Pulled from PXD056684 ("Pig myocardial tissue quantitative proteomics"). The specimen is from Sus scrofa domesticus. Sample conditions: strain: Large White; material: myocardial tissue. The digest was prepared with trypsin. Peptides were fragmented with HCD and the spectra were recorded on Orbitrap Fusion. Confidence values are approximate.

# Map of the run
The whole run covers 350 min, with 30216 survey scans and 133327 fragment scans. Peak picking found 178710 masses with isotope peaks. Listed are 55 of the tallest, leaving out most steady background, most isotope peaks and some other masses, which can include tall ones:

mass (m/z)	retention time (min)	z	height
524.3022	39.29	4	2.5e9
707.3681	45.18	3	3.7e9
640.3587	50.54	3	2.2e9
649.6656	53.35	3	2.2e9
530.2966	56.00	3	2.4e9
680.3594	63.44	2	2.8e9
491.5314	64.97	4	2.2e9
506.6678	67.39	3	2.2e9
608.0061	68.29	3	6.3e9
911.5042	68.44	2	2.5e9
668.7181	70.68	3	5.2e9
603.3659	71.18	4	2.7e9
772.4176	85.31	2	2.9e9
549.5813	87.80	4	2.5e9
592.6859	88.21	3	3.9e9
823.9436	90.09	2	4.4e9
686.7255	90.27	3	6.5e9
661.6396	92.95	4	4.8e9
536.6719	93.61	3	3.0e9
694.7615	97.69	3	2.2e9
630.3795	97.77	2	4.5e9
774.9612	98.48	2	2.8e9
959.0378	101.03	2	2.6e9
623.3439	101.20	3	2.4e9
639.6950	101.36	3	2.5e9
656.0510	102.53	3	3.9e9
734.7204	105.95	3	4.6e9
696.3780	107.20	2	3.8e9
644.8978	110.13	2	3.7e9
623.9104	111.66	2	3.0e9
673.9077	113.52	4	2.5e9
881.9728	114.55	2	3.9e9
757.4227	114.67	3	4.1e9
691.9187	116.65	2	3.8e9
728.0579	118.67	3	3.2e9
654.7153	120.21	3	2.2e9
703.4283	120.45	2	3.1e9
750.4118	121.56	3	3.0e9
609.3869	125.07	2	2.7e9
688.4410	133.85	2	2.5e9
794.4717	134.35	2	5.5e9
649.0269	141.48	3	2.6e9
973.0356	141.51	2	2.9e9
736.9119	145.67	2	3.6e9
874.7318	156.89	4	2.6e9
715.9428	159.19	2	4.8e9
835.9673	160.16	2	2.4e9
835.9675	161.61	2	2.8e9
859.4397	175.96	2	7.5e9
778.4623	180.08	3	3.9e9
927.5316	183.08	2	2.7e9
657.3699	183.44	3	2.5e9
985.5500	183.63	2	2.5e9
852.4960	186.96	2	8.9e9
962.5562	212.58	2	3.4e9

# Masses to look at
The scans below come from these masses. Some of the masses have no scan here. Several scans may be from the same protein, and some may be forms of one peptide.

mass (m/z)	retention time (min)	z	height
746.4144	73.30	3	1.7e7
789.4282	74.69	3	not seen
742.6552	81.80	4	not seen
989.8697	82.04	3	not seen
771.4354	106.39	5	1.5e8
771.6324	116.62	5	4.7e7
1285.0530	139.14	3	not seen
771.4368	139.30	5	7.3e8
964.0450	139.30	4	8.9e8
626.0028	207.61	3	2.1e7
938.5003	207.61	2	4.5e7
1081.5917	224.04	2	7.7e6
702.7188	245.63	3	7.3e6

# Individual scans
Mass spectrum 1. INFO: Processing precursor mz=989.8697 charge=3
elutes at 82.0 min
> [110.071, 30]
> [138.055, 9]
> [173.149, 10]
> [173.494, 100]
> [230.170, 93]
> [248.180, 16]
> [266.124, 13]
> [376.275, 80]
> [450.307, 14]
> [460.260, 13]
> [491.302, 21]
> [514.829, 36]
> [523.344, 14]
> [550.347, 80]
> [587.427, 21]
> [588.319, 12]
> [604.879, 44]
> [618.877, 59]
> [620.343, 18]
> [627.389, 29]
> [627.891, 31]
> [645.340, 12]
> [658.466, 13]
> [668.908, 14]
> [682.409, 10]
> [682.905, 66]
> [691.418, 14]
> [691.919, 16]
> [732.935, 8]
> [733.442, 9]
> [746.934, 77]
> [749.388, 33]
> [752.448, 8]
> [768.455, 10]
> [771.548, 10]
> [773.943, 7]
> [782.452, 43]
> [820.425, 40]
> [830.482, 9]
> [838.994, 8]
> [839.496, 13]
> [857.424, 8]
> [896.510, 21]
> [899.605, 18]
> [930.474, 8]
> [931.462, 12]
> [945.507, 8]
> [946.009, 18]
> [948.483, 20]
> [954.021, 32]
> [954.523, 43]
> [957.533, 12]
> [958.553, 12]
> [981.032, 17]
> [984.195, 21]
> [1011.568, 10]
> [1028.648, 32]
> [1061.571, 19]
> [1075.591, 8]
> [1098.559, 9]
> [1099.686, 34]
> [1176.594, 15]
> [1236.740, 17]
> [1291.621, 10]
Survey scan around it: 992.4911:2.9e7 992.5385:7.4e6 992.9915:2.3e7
What each peak is: 376.275 -> y1 +K(+229.16), 491.302 -> y2 +D, 620.343 -> y3 +E, 749.388 -> y4 +E, 820.425 -> y5 +A, 948.483 -> y6 +Q, 1061.571 -> y7 +L, 1176.594 -> y8 +D, 1291.621 -> y9 +D, 587.427 -> b1 +(+229.16)-K(+229.16), 658.466 -> b2 +A, 771.548 -> b3 +L, 899.605 -> b4 +Q, 450.307 -> b4++, 1028.648 -> b5 +E, 514.829 -> b5++, 1099.686 -> b6 +A, 550.347 -> b6++, 1236.740 -> b7 +H, 618.877 -> b7++, 682.905 -> b8++ +Q, 746.934 -> b9++ +Q, 782.452 -> b10++ +A, 838.994 -> b11++ +L, 896.510 -> b12++ +D, 954.021 -> b13++ +D, 930.474 -> y6-H2O, 931.462 -> y6-NH3, 857.424 -> y13-H2O++, 773.943 -> b10-NH3++, 830.482 -> b11-NH3++, 945.507 -> b13-NH3++, 984.195 -> p-NH3+++, 266.124 -> int(HQ), 110.071 -> Imm-H, 230.170 -> tag ion, 839.496 -> b11++ isotope, 946.009 -> b13-NH3++ isotope, 954.523 -> b13++ isotope
Ranking:
- (+229.16)-K(+229.16)ALQEAHQQALDDLQAEEDK(+229.16) | 99%
Source protein: Myosin-7 (MYH7, P79293)

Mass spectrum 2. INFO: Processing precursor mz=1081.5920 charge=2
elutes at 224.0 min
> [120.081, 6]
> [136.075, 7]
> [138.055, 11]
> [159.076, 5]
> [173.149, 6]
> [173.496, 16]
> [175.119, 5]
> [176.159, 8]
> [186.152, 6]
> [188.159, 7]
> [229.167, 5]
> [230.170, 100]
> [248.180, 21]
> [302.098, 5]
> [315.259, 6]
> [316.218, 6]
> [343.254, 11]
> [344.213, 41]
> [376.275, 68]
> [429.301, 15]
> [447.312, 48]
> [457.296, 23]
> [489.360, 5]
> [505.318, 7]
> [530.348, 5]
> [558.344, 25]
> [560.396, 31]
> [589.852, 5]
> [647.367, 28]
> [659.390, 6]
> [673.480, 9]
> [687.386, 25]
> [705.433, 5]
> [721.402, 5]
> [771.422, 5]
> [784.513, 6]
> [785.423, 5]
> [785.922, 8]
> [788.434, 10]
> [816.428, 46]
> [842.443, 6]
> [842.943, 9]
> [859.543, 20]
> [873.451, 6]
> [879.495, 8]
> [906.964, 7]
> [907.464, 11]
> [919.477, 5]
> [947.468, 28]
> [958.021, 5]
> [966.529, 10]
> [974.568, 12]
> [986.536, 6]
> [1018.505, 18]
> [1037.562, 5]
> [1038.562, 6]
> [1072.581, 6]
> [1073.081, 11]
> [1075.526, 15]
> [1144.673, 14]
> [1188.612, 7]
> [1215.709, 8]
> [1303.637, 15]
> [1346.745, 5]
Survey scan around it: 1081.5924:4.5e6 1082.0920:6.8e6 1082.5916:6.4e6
What each peak is: 376.275 -> y1 +K(+229.16), 447.312 -> y2 +A, 560.396 -> y3 +I, 673.480 -> y4 +I, 859.543 -> y5 +E(+57.02), 974.568 -> y6 +D, 1144.673 -> y8 +GL, 1215.709 -> y9 +A, 1346.745 -> y10 +M, 344.213 -> b1 +(+229.16)-N, 457.296 -> b2 +L, 558.344 -> b3 +T, 687.386 -> b4 +E, 816.428 -> b5 +E, 947.468 -> b6 +M, 1018.505 -> b7 +A, 1075.526 -> b8 +G, 1188.612 -> b9 +L, 1303.637 -> b10 +D, 316.218 -> a1, 429.301 -> a2, 530.348 -> a3, 659.390 -> a4, 788.434 -> a5, 919.477 -> a6, 1072.581 -> p-H2O++, 1073.081 -> p-NH3++, 302.098 -> int(DE(+57.02)), 230.170 -> tag ion
Ranking:
- (+229.16)-NLTEEMAGLDE(+57.02)IIAK(+229.16) | 90%
Source protein: Myosin-7 (MYH7, P79293)

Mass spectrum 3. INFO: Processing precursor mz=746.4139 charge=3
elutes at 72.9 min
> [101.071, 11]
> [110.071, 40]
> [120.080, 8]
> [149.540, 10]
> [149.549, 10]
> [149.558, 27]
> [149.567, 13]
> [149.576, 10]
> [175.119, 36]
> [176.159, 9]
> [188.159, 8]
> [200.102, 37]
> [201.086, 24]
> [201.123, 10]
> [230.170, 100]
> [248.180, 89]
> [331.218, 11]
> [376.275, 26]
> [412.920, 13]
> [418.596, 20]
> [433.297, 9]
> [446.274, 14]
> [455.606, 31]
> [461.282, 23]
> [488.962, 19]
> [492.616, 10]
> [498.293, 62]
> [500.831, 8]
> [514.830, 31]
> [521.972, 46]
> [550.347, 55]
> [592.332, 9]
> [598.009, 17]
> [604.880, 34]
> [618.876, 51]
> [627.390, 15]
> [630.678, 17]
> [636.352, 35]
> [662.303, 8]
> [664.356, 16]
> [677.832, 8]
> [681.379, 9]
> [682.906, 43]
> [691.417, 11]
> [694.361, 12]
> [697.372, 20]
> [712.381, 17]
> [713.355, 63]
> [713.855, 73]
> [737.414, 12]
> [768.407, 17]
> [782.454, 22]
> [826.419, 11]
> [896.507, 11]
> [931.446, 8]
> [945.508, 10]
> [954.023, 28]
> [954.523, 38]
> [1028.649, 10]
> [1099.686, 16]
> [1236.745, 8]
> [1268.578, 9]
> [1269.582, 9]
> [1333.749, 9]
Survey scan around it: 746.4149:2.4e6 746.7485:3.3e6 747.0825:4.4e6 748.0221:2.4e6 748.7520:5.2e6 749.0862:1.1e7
Relative to scan 1, the neutral mass is about 730.37 Da lighter. The peaks in common include scan 1's b6, b6++, b7, b7++, b8++, b10++, b12++ and b13++.
What each peak is: 1028.649 -> b5, 514.830 -> b5++, 1099.686 -> b6 +A, 550.347 -> b6++, 1236.745 -> b7 +H, 618.876 -> b7++, 682.906 -> b8++ +Q, 782.454 -> b10++ +QA, 896.507 -> b12++ +LD, 954.023 -> b13++ +D, 200.102 -> y2-H2O, 201.086 -> y2-NH3, 945.508 -> b13-NH3++, 101.071 -> Imm-Q, 110.071 -> Imm-H, 230.170 -> tag ion, 954.523 -> b13++ isotope
Ranking:
- (+229.16)-K(+229.16)ALQEAHQQALDDLQA | 80%
Source protein: Myosin-7 (MYH7, P79293), if the peptide is right

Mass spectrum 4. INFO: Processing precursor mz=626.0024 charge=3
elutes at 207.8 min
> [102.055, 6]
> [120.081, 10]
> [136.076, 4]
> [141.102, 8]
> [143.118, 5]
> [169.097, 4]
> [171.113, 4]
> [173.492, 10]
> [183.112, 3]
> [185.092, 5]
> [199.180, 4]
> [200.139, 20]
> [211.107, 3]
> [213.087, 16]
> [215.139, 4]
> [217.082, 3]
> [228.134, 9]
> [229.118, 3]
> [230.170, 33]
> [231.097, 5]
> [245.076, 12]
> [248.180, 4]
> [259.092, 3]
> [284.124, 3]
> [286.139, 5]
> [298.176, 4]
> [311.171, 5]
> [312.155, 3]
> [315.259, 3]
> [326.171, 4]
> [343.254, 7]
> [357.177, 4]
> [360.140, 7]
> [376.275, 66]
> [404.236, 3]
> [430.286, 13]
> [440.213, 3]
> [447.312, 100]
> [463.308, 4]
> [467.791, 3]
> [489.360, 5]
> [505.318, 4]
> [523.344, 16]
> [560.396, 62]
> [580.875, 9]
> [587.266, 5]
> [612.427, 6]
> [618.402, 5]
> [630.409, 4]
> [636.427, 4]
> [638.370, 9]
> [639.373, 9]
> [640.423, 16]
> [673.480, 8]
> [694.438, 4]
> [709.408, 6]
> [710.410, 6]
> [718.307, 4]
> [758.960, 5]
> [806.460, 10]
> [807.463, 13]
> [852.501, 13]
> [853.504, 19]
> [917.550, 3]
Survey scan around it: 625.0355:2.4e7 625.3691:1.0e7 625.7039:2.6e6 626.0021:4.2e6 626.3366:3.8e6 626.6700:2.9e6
Against scan 2, this peptide measures about 286.18 Da lighter. Recurring here: that scan's y1, y2, y3 and y4.
What each peak is: 376.275 -> y1 +K(+229.16), 447.312 -> y2 +A, 560.396 -> y3 +I, 673.480 -> y4 +I, 917.550 -> y6 +DE, 228.134 -> b2 +NL, 587.266 -> b5 +TEE, 718.307 -> b6 +M, 430.286 -> y2-NH3, 211.107 -> b2-NH3, 311.171 -> b3-H2O, 312.155 -> b3-NH3, 440.213 -> b4-H2O, 200.139 -> a2, 143.118 -> int(GL-CO), 171.113 -> int(GL), 213.087 -> int(TE-H2O), 215.139 -> int(LT), 217.082 -> int(DE-CO), 229.118 -> int(LD), 231.097 -> int(TE), 245.076 -> int(DE), 259.092 -> int(EE), 286.139 -> int(GLD), 357.177 -> int(AGLD), 360.140 -> int(TEE), 102.055 -> Imm-E, 230.170 -> tag ion
Ranking:
- NLTEEMAGLDEIIAK(+229.16) | 99%
Source protein: Myosin-7 (MYH7, P79293)

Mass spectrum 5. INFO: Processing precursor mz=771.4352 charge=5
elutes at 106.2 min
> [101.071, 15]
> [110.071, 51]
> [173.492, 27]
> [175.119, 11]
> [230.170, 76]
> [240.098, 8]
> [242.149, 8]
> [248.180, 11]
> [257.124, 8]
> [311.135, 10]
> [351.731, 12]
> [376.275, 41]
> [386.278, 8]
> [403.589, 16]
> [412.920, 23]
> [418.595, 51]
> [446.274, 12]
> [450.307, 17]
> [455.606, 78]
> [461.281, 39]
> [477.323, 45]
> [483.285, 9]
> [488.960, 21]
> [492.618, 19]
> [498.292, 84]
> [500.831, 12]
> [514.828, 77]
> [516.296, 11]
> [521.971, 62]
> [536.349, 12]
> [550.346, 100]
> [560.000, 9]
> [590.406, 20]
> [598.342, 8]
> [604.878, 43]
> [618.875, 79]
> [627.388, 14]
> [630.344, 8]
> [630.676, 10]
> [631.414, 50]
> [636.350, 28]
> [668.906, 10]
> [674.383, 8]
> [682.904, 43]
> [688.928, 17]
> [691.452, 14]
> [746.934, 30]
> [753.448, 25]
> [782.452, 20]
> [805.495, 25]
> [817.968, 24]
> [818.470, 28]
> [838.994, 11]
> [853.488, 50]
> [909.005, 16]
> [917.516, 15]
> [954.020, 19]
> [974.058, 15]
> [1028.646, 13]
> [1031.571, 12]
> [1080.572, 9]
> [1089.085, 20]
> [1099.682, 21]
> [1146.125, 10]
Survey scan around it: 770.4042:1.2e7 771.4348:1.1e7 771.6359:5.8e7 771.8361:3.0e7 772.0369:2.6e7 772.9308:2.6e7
Against scan 1, the neutral mass is about 885.55 Da heavier. The peaks in common include that scan's b6++, b7++, b8++, b9++, b10++, b11++, b13++ and y1.
What each peak is: 376.275 -> y1 +K(+229.16), 477.323 -> y2 +T, 590.406 -> y3 +L, 691.452 -> y4 +T, 805.495 -> y5 +N, 631.414 -> y7++ +K(+229.16)V, 688.928 -> y8++ +D, 753.448 -> y9++ +E, 817.968 -> y10++ +E, 853.488 -> y11++ +A, 917.516 -> y12++ +Q, 974.058 -> y13++ +L, 1031.571 -> y14++ +D, 1089.085 -> y15++ +D, 386.278 -> b3++ +(+229.16)-K(+229.16)AL, 450.307 -> b4++ +Q, 1028.646 -> b5 +E, 514.828 -> b5++, 1099.682 -> b6 +A, 550.346 -> b6++, 618.875 -> b7++ +H, 412.920 -> b7+++, 682.904 -> b8++ +Q, 455.606 -> b8+++, 746.934 -> b9++ +Q, 498.292 -> b9+++, 782.452 -> b10++ +A, 521.971 -> b10+++, 838.994 -> b11++ +L, 954.020 -> b13++ +DD, 636.350 -> b13+++, 909.005 -> y12-NH3++, 1080.572 -> y15-NH3++, 242.149 -> int(LQ), 257.124 -> int(QQ), 101.071 -> Imm-Q, 110.071 -> Imm-H, 230.170 -> tag ion, 818.470 -> y10++ isotope
Ranking:
- (+229.16)-K(+229.16)ALQEAHQQALDDLQAEEDK(+229.16)VNTLTK(+229.16) | 99%
Source protein: Myosin-7 (MYH7, P79293)

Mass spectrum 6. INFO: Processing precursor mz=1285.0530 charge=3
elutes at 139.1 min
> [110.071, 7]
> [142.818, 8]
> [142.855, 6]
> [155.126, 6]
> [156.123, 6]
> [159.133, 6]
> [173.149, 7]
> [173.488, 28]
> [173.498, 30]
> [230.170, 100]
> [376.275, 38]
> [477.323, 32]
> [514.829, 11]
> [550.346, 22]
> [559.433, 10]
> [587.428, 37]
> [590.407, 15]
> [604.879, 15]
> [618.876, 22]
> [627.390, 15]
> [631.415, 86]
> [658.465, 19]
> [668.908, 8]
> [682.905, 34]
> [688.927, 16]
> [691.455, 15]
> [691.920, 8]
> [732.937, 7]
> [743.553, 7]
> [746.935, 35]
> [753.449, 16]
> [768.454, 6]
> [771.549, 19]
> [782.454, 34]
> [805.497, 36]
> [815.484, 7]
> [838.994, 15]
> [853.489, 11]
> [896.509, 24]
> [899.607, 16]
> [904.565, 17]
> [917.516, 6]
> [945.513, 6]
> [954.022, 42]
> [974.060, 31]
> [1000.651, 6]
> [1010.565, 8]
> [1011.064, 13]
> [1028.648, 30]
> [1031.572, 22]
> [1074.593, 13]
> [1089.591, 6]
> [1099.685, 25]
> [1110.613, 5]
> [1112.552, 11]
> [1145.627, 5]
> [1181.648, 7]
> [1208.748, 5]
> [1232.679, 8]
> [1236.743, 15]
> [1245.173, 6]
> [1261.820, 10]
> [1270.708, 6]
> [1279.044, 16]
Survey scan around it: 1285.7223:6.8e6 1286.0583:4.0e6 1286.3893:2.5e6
Same neutral mass as scan 5, in a different charge state, but 33 min later. Recurring here: scan 5's y5, y7++, y8++, y9++, y11++, y12++, y13++ and y14++.
What each peak is: 376.275 -> y1 +K(+229.16), 477.323 -> y2 +T, 590.407 -> y3 +L, 691.455 -> y4 +T, 805.497 -> y5 +N, 904.565 -> y6 +V, 1261.820 -> y7 +K(+229.16), 631.415 -> y7++, 688.927 -> y8++ +D, 753.449 -> y9++ +E, 853.489 -> y11++ +AE, 917.516 -> y12++ +Q, 974.060 -> y13++ +L, 1031.572 -> y14++ +D, 1145.627 -> y16++ +LD, 1245.173 -> y18++ +QA, 587.428 -> b1 +(+229.16)-K(+229.16), 658.465 -> b2 +A, 771.549 -> b3 +L, 899.607 -> b4 +Q, 1028.648 -> b5 +E, 514.829 -> b5++, 1099.685 -> b6 +A, 550.346 -> b6++, 1236.743 -> b7 +H, 618.876 -> b7++, 682.905 -> b8++ +Q, 746.935 -> b9++ +Q, 782.454 -> b10++ +A, 838.994 -> b11++ +L, 896.509 -> b12++ +D, 954.022 -> b13++ +D, 1010.565 -> b14++ +L, 1074.593 -> b15++ +Q, 945.513 -> b13-NH3++, 559.433 -> a1, 743.553 -> a3, 1000.651 -> a5, 1208.748 -> a7, 1279.044 -> p-H2O+++, 110.071 -> Imm-H, 230.170 -> tag ion, 1011.064 -> b14++ isotope
Ranking:
- (+229.16)-K(+229.16)ALQEAHQQALDDLQAEEDK(+229.16)VNTLTK(+229.16) | 99%
Source protein: Myosin-7 (MYH7, P79293)

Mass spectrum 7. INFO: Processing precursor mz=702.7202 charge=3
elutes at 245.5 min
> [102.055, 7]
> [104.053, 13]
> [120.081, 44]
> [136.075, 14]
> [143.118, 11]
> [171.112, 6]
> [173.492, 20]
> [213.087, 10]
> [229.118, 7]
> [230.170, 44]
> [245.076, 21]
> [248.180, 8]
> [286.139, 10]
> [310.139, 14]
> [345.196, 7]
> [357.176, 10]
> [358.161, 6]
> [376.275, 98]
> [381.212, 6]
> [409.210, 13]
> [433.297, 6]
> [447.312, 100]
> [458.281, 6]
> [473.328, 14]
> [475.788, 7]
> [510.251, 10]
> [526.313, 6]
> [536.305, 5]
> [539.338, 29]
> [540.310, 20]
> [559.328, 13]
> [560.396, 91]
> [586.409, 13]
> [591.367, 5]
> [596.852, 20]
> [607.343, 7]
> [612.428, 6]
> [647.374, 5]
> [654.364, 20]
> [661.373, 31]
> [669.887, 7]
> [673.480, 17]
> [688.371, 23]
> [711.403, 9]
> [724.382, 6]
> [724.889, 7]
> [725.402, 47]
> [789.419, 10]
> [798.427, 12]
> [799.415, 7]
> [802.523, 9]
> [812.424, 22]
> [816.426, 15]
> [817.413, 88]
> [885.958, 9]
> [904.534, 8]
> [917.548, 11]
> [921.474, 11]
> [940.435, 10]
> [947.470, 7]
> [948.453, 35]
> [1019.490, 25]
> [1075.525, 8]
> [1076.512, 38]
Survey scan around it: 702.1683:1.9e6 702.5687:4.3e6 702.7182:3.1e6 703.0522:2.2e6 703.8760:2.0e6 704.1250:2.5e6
Compared with scan 2, the neutral mass is about 56.03 Da lighter. Shared peaks include that scan's y1, y2, y3 and y4. Moved by the same mass: that scan's b8 to 1019.490 (b7 here).
What each peak is: 376.275 -> y1 +K(+229.16), 447.312 -> y2 +A, 560.396 -> y3 +I, 673.480 -> y4 +I, 802.523 -> y5 +E, 917.548 -> y6 +D, 345.196 -> b1 +(+229.16)-N(+0.98), 458.281 -> b2 +L, 559.328 -> b3 +T, 688.371 -> b4 +E, 817.413 -> b5 +E, 948.453 -> b6 +M, 1019.490 -> b7 +A, 1076.512 -> b8 +G, 816.426 -> y13-NH3++, 789.419 -> a5, 143.118 -> int(GL-CO), 171.112 -> int(GL), 229.118 -> int(LD), 245.076 -> int(DE), 286.139 -> int(GLD), 357.176 -> int(AGLD), 358.161 -> int(LDE), 102.055 -> Imm-E, 104.053 -> Imm-M, 230.170 -> tag ion
Ranking:
- (+229.16)-N(+0.98)LTEEMAGLDEIIAK(+229.16) | 99%
Source protein: Myosin-7 (MYH7, P79293)

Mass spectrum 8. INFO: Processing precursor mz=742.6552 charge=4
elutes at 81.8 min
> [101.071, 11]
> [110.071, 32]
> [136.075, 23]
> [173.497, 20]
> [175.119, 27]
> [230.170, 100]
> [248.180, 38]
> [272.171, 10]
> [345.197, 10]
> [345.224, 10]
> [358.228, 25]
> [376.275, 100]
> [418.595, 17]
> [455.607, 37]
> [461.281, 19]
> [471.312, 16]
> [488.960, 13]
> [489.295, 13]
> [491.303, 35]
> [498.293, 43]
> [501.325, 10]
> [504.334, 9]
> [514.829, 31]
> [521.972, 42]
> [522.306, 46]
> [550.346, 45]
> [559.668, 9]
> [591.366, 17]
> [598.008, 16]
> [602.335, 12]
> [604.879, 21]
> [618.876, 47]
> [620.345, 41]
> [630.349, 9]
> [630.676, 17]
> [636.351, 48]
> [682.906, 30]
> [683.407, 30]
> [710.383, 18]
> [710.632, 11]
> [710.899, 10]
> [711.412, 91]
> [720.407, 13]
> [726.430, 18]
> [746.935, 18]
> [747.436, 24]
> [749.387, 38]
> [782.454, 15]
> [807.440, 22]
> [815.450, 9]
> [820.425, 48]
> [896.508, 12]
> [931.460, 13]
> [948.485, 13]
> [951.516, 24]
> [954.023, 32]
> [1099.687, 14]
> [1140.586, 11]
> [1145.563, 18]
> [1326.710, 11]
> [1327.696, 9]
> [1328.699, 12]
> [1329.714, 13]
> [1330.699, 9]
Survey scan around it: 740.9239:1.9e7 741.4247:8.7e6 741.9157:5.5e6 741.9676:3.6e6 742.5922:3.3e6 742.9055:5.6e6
Same neutral mass as scan 1, at another charge and at about the same time. Shared peaks include scan 1's b12++, b13++, y1, y2, y3, y4, y5 and y6.
What each peak is: 376.275 -> y1 +K(+229.16), 491.303 -> y2 +D, 620.345 -> y3 +E, 749.387 -> y4 +E, 820.425 -> y5 +A, 948.485 -> y6 +Q, 514.829 -> b5++, 1099.687 -> b6 +A, 550.346 -> b6++, 618.876 -> b7++ +H, 682.906 -> b8++ +Q, 455.607 -> b8+++, 746.935 -> b9++ +Q, 498.293 -> b9+++, 782.454 -> b10++ +A, 521.972 -> b10+++, 559.668 -> b11+++ +L, 896.508 -> b12++ +D, 598.008 -> b12+++, 954.023 -> b13++ +D, 636.351 -> b13+++, 602.335 -> y3-H2O, 931.460 -> y6-NH3, 101.071 -> Imm-Q, 110.071 -> Imm-H, 230.170 -> tag ion, 522.306 -> b10+++ isotope, 683.407 -> b8++ isotope, 747.436 -> b9++ isotope
Ranking:
- (+229.16)-K(+229.16)ALQEAHQQALDDLQAEEDK(+229.16) | 99%
Source protein: Myosin-7 (MYH7, P79293)

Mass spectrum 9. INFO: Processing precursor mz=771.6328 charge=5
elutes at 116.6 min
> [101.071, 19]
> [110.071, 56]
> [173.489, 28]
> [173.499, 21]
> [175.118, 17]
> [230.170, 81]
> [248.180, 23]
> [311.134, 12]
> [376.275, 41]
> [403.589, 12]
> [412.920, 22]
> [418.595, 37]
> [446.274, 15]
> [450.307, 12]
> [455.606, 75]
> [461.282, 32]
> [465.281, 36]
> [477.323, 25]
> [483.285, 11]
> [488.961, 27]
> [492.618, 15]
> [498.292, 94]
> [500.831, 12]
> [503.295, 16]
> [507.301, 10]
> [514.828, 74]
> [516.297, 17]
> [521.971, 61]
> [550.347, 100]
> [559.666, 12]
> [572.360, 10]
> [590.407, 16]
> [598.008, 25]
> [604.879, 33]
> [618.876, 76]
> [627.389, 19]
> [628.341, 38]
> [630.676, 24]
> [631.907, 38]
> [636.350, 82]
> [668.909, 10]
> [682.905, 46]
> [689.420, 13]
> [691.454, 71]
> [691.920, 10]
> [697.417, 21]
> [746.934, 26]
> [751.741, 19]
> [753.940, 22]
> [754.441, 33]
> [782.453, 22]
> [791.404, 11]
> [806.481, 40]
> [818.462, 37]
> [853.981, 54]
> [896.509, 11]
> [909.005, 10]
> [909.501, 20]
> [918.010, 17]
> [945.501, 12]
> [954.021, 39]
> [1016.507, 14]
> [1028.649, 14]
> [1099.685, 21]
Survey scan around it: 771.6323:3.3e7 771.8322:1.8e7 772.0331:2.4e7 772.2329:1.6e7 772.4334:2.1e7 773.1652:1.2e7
Relative to scan 5, the neutral mass is about 0.99 Da heavier. Shared peaks include scan 5's b10++, b10+++, b13++, b13+++, y1, y2, y3 and y4. Moved by the same mass, divided by the ion's charge: that scan's y5 to 806.481, y7++ to 631.907, y8++ to 689.420, y9++ to 753.940, y10++ to 818.462.
What each peak is: 376.275 -> y1 +K(+229.16), 477.323 -> y2 +T, 590.407 -> y3 +L, 691.454 -> y4 +T, 806.481 -> y5 +N(+0.98), 631.907 -> y7++ +K(+229.16)V, 689.420 -> y8++ +D, 753.940 -> y9++ +E, 818.462 -> y10++ +E, 853.981 -> y11++ +A, 918.010 -> y12++ +Q, 450.307 -> b4++, 1028.649 -> b5 +E, 514.828 -> b5++, 1099.685 -> b6 +A, 550.347 -> b6++, 618.876 -> b7++ +H, 412.920 -> b7+++, 682.905 -> b8++ +Q, 455.606 -> b8+++, 746.934 -> b9++ +Q, 498.292 -> b9+++, 782.453 -> b10++ +A, 521.971 -> b10+++, 559.666 -> b11+++ +L, 896.509 -> b12++ +D, 598.008 -> b12+++, 954.021 -> b13++ +D, 636.350 -> b13+++, 909.005 -> y12-H2O++, 909.501 -> y12-NH3++, 945.501 -> b13-NH3++, 572.360 -> int(DK(+229.16)V), 101.071 -> Imm-Q, 110.071 -> Imm-H, 230.170 -> tag ion, 754.441 -> y9++ isotope
Ranking:
- (+229.16)-K(+229.16)ALQEAHQQALDDLQAEEDK(+229.16)VN(+0.98)TLTK(+229.16) | 99%
Source protein: Myosin-7 (MYH7, P79293)

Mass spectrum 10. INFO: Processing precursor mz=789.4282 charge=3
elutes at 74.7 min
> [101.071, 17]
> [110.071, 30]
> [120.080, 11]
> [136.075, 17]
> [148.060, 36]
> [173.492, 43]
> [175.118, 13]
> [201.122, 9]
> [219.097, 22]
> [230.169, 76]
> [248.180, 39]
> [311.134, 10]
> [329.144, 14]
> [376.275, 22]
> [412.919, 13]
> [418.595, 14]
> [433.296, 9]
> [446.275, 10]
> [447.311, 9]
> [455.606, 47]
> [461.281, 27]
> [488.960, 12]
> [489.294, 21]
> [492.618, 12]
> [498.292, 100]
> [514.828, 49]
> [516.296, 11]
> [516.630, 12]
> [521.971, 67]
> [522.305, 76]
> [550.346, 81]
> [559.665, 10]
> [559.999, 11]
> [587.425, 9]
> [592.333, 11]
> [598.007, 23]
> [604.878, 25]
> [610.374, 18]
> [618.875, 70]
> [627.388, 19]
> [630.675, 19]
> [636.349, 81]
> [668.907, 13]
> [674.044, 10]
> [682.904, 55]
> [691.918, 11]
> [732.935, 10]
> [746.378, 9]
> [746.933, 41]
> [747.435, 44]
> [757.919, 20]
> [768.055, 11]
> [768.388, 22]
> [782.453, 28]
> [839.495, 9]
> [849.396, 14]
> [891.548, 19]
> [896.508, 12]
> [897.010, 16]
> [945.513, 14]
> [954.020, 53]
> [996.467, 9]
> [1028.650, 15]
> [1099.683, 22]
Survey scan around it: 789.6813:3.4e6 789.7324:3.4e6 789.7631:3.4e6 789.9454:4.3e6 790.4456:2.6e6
Relative to scan 1, the neutral mass is about 601.32 Da lighter. The peaks in common include that scan's b6, b6++, b7++, b8++, b9++, b10++, b12++ and b13++. Moved by the same mass: that scan's y4 to 148.060 (y1 here), y5 to 219.097 (y2 here).
What each peak is: 148.060 -> y1 +E, 219.097 -> y2 +A, 587.425 -> b1 +(+229.16)-K(+229.16), 1028.650 -> b5, 514.828 -> b5++, 1099.683 -> b6 +A, 550.346 -> b6++, 618.875 -> b7++ +H, 682.904 -> b8++ +Q, 746.933 -> b9++ +Q, 782.453 -> b10++ +A, 896.508 -> b12++ +LD, 954.020 -> b13++ +D, 329.144 -> y3-H2O, 945.513 -> b13-NH3++, 101.071 -> Imm-Q, 110.071 -> Imm-H, 230.169 -> tag ion, 747.435 -> b9++ isotope, 897.010 -> b12++ isotope
Ranking:
- (+229.16)-K(+229.16)ALQEAHQQALDDLQAE | 99%
Source protein: Myosin-7 (MYH7, P79293)

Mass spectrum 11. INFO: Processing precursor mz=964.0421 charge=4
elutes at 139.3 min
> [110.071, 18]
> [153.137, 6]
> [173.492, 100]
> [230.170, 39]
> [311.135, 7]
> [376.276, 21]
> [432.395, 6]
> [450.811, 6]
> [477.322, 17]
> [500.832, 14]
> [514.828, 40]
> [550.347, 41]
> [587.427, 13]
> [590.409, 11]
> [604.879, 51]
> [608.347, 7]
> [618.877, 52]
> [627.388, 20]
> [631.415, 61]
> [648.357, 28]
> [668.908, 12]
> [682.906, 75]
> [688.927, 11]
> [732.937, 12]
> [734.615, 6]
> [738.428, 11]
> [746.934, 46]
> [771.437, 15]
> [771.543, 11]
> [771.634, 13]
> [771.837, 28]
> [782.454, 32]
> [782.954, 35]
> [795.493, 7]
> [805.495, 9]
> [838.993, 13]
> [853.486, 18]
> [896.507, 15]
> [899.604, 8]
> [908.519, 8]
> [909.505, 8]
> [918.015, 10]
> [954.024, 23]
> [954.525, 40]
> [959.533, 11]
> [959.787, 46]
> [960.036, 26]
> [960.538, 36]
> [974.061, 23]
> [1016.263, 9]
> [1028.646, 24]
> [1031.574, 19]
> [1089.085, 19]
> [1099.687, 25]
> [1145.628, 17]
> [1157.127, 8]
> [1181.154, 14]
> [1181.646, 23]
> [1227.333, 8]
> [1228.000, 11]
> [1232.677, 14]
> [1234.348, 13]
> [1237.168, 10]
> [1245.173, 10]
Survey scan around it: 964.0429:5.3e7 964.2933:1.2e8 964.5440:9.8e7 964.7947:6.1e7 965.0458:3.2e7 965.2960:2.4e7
Same neutral mass as scan 5, at another charge, but 33 min later. The peaks in common include scan 5's y3, y5, y7++, y8++, y11++, y13++, y14++ and y15++.
What each peak is: 376.276 -> y1 +K(+229.16), 477.322 -> y2 +T, 590.409 -> y3 +L, 805.495 -> y5 +NT, 631.415 -> y7++ +K(+229.16)V, 688.927 -> y8++ +D, 853.486 -> y11++ +AEE, 974.061 -> y13++ +LQ, 1031.574 -> y14++ +D, 1089.085 -> y15++ +D, 1145.628 -> y16++ +L, 1181.154 -> y17++ +A, 1245.173 -> y18++ +Q, 587.427 -> b1 +(+229.16)-K(+229.16), 771.543 -> b3 +AL, 899.604 -> b4 +Q, 1028.646 -> b5 +E, 514.828 -> b5++, 1099.687 -> b6 +A, 550.347 -> b6++, 618.877 -> b7++ +H, 682.906 -> b8++ +Q, 746.934 -> b9++ +Q, 782.454 -> b10++ +A, 838.993 -> b11++ +L, 896.507 -> b12++ +D, 954.024 -> b13++ +D, 908.519 -> y12-H2O++, 738.428 -> b9-NH3++, 959.533 -> p-H2O++++, 959.787 -> p-NH3++++, 110.071 -> Imm-H, 230.170 -> tag ion, 782.954 -> b10++ isotope, 954.525 -> b13++ isotope, 960.036 -> p-NH3++++ isotope, 1181.646 -> y17++ isotope
Ranking:
- (+229.16)-K(+229.16)ALQEAHQQALDDLQAEEDK(+229.16)VNTLTK(+229.16) | 99%
Source protein: Myosin-7 (MYH7, P79293)

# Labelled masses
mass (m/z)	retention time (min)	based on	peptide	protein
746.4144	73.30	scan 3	(+229.16)-K(+229.16)ALQEAHQQALDDLQA (uncertain)	MYH7, if the peptide is right
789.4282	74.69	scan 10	(+229.16)-K(+229.16)ALQEAHQQALDDLQAE	MYH7
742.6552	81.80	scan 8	(+229.16)-K(+229.16)ALQEAHQQALDDLQAEEDK(+229.16)	MYH7
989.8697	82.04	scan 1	(+229.16)-K(+229.16)ALQEAHQQALDDLQAEEDK(+229.16)	MYH7
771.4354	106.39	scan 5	(+229.16)-K(+229.16)ALQEAHQQALDDLQAEEDK(+229.16)VNTLTK(+229.16)	MYH7
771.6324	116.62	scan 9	(+229.16)-K(+229.16)ALQEAHQQALDDLQAEEDK(+229.16)VN(+0.98)TLTK(+229.16)	MYH7
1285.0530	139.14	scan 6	(+229.16)-K(+229.16)ALQEAHQQALDDLQAEEDK(+229.16)VNTLTK(+229.16)	MYH7
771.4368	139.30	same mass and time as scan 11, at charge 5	(+229.16)-K(+229.16)ALQEAHQQALDDLQAEEDK(+229.16)VNTLTK(+229.16)	MYH7
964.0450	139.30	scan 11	(+229.16)-K(+229.16)ALQEAHQQALDDLQAEEDK(+229.16)VNTLTK(+229.16)	MYH7
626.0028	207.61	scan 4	NLTEEMAGLDEIIAK(+229.16)	MYH7
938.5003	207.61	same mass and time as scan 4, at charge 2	NLTEEMAGLDEIIAK(+229.16)	MYH7
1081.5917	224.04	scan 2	(+229.16)-NLTEEMAGLDE(+57.02)IIAK(+229.16)	MYH7
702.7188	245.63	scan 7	(+229.16)-N(+0.98)LTEEMAGLDEIIAK(+229.16)	MYH7

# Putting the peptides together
- Scans 1, 2, 4, 5, 6, 7, 8, 9, 10 and 11: 4 peptides of Myosin-7 (MYH7, P79293). These scans cover residues 977-991 and 997-1022 of its 1935 residues. Scan 3 may belong here too.